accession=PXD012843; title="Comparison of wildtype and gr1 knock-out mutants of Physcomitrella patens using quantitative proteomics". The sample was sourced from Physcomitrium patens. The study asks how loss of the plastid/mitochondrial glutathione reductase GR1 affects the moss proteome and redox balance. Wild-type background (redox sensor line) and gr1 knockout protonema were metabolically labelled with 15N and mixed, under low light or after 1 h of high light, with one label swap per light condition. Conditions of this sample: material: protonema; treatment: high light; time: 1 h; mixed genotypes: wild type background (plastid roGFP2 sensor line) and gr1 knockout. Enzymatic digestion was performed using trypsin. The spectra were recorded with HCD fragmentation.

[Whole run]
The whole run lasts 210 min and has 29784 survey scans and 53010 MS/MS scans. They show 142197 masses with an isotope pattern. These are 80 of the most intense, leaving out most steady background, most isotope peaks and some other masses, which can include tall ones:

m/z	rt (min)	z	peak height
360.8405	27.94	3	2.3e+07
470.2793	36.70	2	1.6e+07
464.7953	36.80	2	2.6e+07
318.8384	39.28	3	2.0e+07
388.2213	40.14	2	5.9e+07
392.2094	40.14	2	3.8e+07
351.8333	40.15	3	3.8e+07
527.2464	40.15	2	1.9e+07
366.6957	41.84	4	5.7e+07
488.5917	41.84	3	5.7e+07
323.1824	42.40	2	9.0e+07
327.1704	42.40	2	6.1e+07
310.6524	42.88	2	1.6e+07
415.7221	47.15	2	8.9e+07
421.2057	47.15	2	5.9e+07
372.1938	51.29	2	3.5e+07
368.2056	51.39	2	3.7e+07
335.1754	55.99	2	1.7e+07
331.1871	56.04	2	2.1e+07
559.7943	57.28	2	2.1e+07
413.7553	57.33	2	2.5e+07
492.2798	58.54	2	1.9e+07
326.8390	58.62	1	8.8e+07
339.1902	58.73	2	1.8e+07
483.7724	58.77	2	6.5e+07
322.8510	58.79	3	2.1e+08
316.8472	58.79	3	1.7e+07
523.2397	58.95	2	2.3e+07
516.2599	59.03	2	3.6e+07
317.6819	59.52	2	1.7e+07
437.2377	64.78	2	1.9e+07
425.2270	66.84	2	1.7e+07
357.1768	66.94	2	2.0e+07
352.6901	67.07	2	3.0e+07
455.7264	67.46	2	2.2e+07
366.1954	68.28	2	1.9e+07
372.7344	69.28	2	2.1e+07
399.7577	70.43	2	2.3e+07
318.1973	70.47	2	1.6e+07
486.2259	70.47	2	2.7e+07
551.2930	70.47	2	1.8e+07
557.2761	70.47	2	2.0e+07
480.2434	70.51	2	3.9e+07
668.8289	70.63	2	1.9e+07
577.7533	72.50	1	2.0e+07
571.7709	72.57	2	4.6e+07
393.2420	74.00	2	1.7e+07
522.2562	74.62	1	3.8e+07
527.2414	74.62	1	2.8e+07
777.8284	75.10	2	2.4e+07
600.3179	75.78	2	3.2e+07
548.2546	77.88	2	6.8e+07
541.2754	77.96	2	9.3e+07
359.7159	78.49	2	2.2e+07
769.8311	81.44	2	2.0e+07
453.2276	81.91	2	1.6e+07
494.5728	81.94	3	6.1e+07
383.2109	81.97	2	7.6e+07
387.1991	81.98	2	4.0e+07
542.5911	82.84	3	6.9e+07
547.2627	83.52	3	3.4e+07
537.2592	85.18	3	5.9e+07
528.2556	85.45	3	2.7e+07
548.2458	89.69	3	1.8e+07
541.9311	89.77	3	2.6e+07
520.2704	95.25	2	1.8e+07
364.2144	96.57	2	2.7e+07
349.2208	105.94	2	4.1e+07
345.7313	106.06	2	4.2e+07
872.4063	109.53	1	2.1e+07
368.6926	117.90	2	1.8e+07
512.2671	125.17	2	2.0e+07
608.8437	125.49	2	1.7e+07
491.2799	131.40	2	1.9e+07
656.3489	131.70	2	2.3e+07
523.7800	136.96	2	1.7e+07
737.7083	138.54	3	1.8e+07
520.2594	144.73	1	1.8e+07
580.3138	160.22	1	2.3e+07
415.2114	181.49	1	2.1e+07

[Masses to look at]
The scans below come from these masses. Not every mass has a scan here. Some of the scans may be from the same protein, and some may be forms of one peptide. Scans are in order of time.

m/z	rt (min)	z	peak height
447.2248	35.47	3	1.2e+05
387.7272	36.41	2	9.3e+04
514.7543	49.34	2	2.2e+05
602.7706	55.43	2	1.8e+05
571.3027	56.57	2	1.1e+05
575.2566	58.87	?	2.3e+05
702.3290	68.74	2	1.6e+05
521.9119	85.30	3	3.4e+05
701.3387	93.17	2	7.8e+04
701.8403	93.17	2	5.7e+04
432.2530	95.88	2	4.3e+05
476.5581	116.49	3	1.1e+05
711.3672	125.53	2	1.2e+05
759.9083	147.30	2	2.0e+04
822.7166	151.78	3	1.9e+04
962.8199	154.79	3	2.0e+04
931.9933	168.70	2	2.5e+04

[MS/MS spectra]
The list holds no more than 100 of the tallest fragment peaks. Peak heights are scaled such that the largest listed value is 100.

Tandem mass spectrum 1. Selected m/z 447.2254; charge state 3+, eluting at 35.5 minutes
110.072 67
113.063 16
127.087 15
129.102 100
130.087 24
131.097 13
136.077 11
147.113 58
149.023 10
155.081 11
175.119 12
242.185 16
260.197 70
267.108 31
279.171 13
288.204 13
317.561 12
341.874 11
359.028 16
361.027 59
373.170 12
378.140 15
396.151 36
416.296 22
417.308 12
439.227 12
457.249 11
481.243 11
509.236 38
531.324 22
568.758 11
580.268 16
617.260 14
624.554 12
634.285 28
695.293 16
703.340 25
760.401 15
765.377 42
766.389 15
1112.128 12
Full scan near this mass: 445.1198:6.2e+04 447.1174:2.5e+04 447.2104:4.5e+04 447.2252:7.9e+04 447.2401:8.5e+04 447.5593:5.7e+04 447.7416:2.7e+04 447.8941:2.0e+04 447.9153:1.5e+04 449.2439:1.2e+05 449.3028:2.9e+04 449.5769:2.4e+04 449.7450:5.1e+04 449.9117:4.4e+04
Peak assignments: y1+ +K 147.113, y3+ +IR 416.296, y4+ +D 531.324, y6+ +DN 760.401, b2+ +HE 267.108, b3+ +E 396.151, b4+ +L 509.236, b5+ +A 580.268, b6+ +D 695.293, y1-H2O+ 129.102, y1-NH3+ 130.087, b3-H2O+ 378.140, a4+ 481.243, imm H 110.072
Hits:
1) HEELADNDIRK (confidence 0.99)

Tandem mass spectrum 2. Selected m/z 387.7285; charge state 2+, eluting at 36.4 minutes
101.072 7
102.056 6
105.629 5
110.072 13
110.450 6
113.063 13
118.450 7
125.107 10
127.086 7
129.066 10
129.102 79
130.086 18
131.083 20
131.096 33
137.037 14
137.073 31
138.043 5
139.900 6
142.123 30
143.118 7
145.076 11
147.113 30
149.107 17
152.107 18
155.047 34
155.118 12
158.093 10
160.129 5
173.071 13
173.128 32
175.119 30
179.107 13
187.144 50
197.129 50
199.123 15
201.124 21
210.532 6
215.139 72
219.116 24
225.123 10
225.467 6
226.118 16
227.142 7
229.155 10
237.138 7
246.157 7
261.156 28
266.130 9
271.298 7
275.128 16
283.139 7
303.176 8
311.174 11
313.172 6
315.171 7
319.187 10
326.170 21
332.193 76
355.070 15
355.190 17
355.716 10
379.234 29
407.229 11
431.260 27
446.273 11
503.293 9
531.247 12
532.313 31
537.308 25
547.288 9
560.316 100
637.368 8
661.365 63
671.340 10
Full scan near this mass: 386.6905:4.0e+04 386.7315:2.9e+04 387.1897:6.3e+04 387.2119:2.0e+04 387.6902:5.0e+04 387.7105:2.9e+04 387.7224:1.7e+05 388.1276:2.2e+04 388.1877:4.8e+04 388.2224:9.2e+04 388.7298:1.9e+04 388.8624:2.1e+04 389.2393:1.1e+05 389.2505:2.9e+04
Peak assignments: y1+ +R 175.119, y2+ +Q 303.176, y4+ +SI 503.293, y5+ +G 560.316, y6+ +T 661.365, b2+ +LT 215.139, y1-NH3+ 158.093, b2-H2O+ 197.129, a2+ 187.144, imm Q 101.072
Hits:
1) LTGSIQR (confidence 0.80)

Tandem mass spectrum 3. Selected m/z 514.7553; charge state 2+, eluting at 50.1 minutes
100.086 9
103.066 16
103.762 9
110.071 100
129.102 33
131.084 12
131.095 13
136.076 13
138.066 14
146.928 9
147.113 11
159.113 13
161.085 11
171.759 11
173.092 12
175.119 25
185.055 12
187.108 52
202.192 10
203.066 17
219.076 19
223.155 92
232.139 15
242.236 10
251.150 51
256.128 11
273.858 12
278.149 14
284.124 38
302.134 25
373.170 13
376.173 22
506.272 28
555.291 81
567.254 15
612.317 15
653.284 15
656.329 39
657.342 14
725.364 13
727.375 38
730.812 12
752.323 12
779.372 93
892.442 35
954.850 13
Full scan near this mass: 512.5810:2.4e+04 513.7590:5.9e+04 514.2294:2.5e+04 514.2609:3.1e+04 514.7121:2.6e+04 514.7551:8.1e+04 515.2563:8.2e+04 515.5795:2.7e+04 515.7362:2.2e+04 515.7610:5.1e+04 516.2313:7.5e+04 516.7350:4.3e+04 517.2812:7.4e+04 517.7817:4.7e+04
Peak assignments: y1+ +R 175.119, y2+ +G 232.139, y5+ +PPE 555.291, y5++ 278.149, y6+ +T 656.329, y7+ +A 727.375, b2+ +DS 203.066, b3+ +V 302.134, b4+ +A 373.170, b2-H2O+ 185.055, b3-H2O+ 284.124, b8-H2O+ 779.372
Hits:
1) DSVATPPEGR (confidence 0.99)

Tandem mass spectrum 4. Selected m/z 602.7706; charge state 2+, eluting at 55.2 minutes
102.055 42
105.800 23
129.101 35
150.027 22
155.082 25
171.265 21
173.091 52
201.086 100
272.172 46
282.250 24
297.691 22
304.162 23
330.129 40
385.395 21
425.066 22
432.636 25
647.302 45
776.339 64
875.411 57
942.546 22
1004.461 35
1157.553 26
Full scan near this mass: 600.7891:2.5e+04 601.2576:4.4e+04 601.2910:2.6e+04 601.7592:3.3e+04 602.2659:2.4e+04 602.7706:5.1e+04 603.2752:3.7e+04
Peak assignments: y2+ +ER 304.162, y5+ +VDE 647.302, y6+ +E 776.339, y7+ +V 875.411, y8+ +E 1004.461, b2+ +AE 201.086, b3+ +E 330.129, a2+ 173.091, imm E 102.055
Hits:
1) AEEVEVDEER (confidence 0.99)

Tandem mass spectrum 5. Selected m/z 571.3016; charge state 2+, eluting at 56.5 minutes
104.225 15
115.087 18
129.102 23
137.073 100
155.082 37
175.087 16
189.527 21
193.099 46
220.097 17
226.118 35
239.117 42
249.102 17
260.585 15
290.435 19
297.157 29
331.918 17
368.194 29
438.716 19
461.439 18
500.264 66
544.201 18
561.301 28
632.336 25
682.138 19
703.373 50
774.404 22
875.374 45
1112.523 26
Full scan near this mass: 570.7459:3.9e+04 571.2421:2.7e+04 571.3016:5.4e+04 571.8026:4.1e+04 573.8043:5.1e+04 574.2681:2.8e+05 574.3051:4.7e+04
Peak assignments: y5+ 561.301, y6+ +A 632.336, y7+ +A 703.373, y8+ +A 774.404, y11++ +PGA 500.264, b4+ 297.157, b5+ +A 368.194, a2+ 115.087, int. APG 226.118
Hits:
1) AAPGAAAAGSEIR (confidence 0.99)

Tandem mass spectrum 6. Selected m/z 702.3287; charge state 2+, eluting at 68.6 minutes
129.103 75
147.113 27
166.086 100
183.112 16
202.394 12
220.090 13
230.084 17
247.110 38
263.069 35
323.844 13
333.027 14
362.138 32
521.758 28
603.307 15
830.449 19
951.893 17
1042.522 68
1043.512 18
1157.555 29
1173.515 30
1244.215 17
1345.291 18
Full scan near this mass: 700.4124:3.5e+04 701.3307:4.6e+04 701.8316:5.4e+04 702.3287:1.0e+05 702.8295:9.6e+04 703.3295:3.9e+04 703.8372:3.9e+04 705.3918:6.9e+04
Peak assignments: y1+ +K 147.113, y5+ 603.307, y7+ +NL 830.449, y9+ +PD 1042.522, y9++ 521.758, y10+ +D 1157.555, b2+ +VM[+15.9949] 247.110, b3+ +D 362.138, y1-H2O+ 129.103, b2-CH4SO+ 183.112
Hits:
1) VM[+15.9949]DPDNLNENVK (confidence 0.90)

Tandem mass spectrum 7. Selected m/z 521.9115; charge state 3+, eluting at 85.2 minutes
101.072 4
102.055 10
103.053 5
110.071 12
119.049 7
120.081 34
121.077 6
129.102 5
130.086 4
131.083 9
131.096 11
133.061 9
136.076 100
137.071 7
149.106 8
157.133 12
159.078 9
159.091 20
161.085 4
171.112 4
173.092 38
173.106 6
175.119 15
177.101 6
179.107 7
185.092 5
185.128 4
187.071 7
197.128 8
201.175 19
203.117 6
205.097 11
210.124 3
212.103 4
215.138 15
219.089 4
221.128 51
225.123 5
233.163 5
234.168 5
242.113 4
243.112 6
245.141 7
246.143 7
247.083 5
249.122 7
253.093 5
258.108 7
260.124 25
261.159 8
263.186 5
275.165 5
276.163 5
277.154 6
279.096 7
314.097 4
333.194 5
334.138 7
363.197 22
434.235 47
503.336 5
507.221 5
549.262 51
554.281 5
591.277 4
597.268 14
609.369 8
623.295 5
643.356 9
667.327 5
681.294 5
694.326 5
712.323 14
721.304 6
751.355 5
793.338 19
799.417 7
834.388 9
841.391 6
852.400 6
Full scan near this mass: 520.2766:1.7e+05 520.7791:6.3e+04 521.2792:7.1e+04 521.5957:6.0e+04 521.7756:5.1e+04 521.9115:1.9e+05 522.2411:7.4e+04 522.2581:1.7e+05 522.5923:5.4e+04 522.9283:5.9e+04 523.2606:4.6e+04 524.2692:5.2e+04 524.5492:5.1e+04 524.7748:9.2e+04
Peak assignments: y1+ +R 175.119, y2+ +T 276.163, y3+ +S 363.197, y4+ +A 434.235, y5+ +D 549.262, y6+ +Y 712.323, y11++ 597.268, b2+ +LA 185.128, b5+ +WHD 623.295, b6+ +A 694.326, b7+ +G 751.355, b8+ +T 852.400, y12-H2O++ 681.294, b8-H2O+ 834.388, a2+ 157.133, int. AST-H2O 242.113, int. AST 260.124, imm H 110.071, imm Y 136.076, imm W 159.091
Hits:
1) LAWHDAGTYDASTR (confidence 0.99)

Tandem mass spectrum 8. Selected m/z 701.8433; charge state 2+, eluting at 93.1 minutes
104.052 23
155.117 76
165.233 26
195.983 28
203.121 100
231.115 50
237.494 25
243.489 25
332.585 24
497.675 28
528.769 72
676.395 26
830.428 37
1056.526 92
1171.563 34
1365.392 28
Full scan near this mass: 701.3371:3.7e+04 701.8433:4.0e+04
Peak assignments: y7+ 830.428, y9+ +PE 1056.526, y9++ 528.769, y10+ +D 1171.563, b2+ +VM 231.115, a2+ 203.121, imm M 104.052
Hits:
1) VMDPENLNENVK as its M+1 isotope (confidence 0.80)

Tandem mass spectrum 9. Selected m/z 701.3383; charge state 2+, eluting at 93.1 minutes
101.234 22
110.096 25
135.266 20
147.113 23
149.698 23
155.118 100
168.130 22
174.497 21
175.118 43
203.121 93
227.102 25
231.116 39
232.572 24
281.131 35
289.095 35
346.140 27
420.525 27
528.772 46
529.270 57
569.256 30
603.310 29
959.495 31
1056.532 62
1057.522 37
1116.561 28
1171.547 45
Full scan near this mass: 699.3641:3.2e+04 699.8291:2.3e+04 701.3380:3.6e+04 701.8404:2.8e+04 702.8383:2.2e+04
Peak assignments: y1+ +K 147.113, y5+ 603.310, y8+ +ENL 959.495, y9+ +P 1056.532, y9++ 528.772, y10+ +D 1171.547, b2+ +VM 231.116, b3+ +D 346.140, a2+ 203.121, int. PE 227.102, y9++ M+1 529.270
Hits:
1) VMDPENLNENVK (confidence 0.90)

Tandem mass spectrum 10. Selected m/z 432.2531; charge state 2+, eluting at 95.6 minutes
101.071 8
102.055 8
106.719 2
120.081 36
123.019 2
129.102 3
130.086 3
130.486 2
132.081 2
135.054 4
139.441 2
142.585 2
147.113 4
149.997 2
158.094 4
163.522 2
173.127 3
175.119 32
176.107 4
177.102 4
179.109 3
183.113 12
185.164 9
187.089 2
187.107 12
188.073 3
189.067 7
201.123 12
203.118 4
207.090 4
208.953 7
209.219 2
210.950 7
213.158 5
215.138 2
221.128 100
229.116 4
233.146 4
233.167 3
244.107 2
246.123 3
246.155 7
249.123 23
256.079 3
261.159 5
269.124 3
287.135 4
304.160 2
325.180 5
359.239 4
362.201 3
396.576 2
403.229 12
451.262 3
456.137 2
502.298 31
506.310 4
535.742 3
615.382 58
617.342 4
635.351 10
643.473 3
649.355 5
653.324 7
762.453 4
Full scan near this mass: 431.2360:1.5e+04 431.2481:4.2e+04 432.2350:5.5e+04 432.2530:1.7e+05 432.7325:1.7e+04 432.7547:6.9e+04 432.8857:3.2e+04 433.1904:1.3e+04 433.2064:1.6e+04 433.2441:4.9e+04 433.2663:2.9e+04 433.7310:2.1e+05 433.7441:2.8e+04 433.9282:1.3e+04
Peak assignments: y1+ +R 175.119, y2+ +E 304.160, y3+ +V 403.229, y4+ +V 502.298, y5+ +I 615.382, y6+ +F 762.453, b2+ +TF 249.123, y1-NH3+ 158.094, y2-NH3+ 287.135, a2+ 221.128, int. IV-CO 185.164, int. VE-CO 201.123, int. IV 213.158, int. VE 229.116, int. FI-CO 233.167, int. FI 261.159, imm E 102.055, imm F 120.081
Hits:
1) TFIVVER (confidence 0.99)

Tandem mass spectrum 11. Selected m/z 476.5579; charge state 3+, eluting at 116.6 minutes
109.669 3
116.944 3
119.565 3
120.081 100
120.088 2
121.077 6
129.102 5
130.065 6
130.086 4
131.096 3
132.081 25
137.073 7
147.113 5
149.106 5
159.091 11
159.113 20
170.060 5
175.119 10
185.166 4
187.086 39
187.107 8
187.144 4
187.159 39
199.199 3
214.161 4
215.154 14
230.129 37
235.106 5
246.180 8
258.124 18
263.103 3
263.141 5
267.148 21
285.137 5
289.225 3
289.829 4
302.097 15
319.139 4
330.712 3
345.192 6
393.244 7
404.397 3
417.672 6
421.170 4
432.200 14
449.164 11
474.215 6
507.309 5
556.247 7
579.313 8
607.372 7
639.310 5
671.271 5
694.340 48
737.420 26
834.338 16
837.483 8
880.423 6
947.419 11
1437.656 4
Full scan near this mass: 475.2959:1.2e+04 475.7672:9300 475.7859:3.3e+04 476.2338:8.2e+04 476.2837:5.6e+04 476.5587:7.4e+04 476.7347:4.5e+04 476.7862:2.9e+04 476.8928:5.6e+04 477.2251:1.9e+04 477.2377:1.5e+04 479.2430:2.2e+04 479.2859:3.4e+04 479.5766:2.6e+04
Peak assignments: y1+ +R 175.119, y4+ +HED 556.247, y5+ +D 671.271, y6+ +Y 834.338, y6++ 417.672, y7+ +I 947.419, y7++ 474.215, a2+ 267.148, imm F 120.081
Hits:
1) FFSVIYDHEDR (confidence 0.98)

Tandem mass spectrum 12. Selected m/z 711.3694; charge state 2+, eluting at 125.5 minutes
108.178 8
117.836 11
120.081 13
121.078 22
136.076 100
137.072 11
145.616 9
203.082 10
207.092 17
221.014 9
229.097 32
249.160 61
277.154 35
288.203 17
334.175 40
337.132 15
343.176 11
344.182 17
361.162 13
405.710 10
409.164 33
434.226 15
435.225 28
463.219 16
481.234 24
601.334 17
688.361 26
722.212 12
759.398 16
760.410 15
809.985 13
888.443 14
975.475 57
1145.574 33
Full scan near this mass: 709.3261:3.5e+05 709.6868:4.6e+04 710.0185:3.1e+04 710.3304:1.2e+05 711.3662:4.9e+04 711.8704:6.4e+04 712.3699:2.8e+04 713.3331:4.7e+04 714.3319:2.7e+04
Peak assignments: y2+ +IR 288.203, y5+ +PSE 601.334, y6+ +S 688.361, y7+ +A 759.398, y8+ +E 888.443, y9+ +S 975.475, y11+ +GL 1145.574, b2+ +YL 277.154, b3+ +G 334.175, a2+ 249.160, imm Y 136.076
Hits:
1) YLGLSEASPSEIR (confidence 0.99)

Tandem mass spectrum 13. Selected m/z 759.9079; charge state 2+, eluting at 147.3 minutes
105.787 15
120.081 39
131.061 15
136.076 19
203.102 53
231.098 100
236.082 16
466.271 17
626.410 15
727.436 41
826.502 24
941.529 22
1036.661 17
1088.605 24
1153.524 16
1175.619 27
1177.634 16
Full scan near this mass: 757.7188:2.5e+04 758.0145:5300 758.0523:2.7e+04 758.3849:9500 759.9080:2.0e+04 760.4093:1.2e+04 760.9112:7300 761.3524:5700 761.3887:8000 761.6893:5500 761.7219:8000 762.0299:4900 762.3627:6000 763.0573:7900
Peak assignments: y7+ 727.436, y8+ +V 826.502, y9+ +D 941.529, y10+ +F 1088.605, y11+ +S 1175.619, b2+ +TE 231.098, a2+ 203.102, imm F 120.081
Hits:
1) TEISFDVPATTLPK (confidence 0.90)

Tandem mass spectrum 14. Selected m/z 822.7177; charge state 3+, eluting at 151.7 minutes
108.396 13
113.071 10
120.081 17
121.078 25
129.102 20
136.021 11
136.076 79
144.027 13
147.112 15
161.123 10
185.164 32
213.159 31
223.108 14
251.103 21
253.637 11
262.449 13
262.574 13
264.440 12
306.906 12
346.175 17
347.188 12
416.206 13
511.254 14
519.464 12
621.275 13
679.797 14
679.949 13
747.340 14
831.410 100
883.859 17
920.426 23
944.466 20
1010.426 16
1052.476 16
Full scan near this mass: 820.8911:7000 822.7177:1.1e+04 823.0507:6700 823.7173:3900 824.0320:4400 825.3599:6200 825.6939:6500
Peak assignments: y1+ +K 147.112, y5+ 621.275, y7+ +PL 831.410, y7++ 416.206, y15++ 920.426, b2+ +YS 251.103, b4+ +LF 511.254, b11++ 679.797, y1-H2O+ 129.102, b3-H2O+ 346.175, a2+ 223.108, imm F 120.081, imm Y 136.076
Hits:
1) YSLFDPC[+57.0215]KEM[+15.9949]AYIPLDEETK as its M+1 isotope (confidence 0.90)

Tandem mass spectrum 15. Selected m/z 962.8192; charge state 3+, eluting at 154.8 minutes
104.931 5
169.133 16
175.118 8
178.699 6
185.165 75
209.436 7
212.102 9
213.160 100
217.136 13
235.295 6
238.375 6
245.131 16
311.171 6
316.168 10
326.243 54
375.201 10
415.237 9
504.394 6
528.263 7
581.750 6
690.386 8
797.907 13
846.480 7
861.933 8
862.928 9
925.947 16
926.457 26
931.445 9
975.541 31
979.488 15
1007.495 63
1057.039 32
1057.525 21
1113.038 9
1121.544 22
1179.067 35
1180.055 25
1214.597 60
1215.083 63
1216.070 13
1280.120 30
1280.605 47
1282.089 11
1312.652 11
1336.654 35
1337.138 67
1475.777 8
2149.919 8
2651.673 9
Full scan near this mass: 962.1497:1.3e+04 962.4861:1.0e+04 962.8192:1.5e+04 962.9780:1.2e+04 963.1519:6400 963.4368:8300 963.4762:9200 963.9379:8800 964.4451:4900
Peak assignments: y1+ +R 175.118, y6+ 690.386, y7+ +R 846.480, y8+ +E 975.541, y13++ 797.907, y14++ +Q 861.933, y15++ +Q 925.947, y16++ +Y 1007.495, y17++ +V 1057.039, y18++ +E 1121.544, y19++ +D 1179.067, y20++ +A 1214.597, y7-NH3++ 415.237, y18-NH3++ 1113.038, y15++ M+1 926.457
Hits:
1) VVLM[+15.9949]ADEVYQQNVYQDERPFISAR (confidence 0.90)

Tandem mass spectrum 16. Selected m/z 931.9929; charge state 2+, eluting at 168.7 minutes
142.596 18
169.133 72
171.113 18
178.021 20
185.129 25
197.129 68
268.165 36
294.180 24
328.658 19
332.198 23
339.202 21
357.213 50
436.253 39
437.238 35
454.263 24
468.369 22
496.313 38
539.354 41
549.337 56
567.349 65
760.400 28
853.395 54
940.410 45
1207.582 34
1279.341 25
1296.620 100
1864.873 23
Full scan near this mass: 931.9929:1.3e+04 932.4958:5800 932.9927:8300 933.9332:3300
Peak assignments: y4+ 357.213, y13+ 1296.620, b2+ +LA 185.129, b5+ +APT 454.263, b6+ +L 567.349, y4-H2O+ 339.202, b5-H2O+ 436.253, b6-H2O+ 549.337, a6+ 539.354, int. PVA 268.165, int. PPLE 437.238
Hits:
1) LAAPTLPPLESEAESPVAA (confidence 0.60)

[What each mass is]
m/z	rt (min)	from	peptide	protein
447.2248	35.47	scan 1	HEELADNDIRK	NADP-dependent oxidoreductase domain-containing protein (A9TBB5)
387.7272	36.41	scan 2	LTGSIQR (uncertain)	Outer envelope pore protein 37, chloroplastic (A0A2K1KT38), if the peptide is right
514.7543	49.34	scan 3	DSVATPPEGR	L-ascorbate peroxidase (A0A2K1L9S9)
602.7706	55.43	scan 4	AEEVEVDEER	Outer envelope pore protein 37, chloroplastic (A0A2K1KT38)
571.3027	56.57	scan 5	AAPGAAAAGSEIR	Sec16 Sec23-binding domain-containing protein (A0A7I4FK34)
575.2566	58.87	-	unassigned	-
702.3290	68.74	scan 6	VM[+15.9949]DPDNLNENVK	a variant or close relative of Aminotransferase class I/classII large domain-containing protein (A9TW32)
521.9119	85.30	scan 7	LAWHDAGTYDASTR	L-ascorbate peroxidase (A0A2K1L9S9)
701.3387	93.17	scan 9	VMDPENLNENVK	Aminotransferase class I/classII large domain-containing protein (A9TW32)
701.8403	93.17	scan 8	VMDPENLNENVK as its M+1 isotope (uncertain)	Aminotransferase class I/classII large domain-containing protein (A9TW32), if the peptide is right
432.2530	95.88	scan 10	TFIVVER	Small ribosomal subunit protein uS17c (A0A2K1L7Z0)
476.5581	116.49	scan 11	FFSVIYDHEDR	Outer envelope pore protein 37, chloroplastic (A0A2K1KT38)
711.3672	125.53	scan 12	YLGLSEASPSEIR	NADP-dependent oxidoreductase domain-containing protein (A9TBB5)
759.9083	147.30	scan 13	TEISFDVPATTLPK	Outer envelope pore protein 37, chloroplastic (A0A2K1KT38)
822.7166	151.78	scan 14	YSLFDPC[+57.0215]KEM[+15.9949]AYIPLDEETK as its M+1 isotope	ADP,ATP carrier protein (A0A2K1KEY8)
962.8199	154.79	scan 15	VVLM[+15.9949]ADEVYQQNVYQDERPFISAR	a variant or close relative of Aminotransferase class I/classII large domain-containing protein (A9TW32)
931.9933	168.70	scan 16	LAAPTLPPLESEAESPVAA (uncertain)	Small ribosomal subunit protein uS17c (A0A2K1L7Z0), if the peptide is right

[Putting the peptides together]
- Scans 1 and 12: 2 peptides of NADP-dependent oxidoreductase domain-containing protein (LOC112279284, A9TBB5). These scans cover residues 158-170 and 223-233 of its 347 residues.
- Scans 3 and 7: 2 peptides of L-ascorbate peroxidase (LOC112273052, A0A2K1L9S9). These scans cover residues 37-50 and 119-128 of its 300 residues.
- Scans 4, 11 and 13: 3 peptides of Outer envelope pore protein 37, chloroplastic (LOC112279953, A0A2K1KT38). These scans cover residues 73-83, 125-138 and 150-159 of its 308 residues. Scan 2 may belong here too.
- Scans 6, 9 and 15: 3 peptides of Aminotransferase class I/classII large domain-containing protein (LOC112293257, A9TW32) or of its close relatives. Scan 8 may belong here too.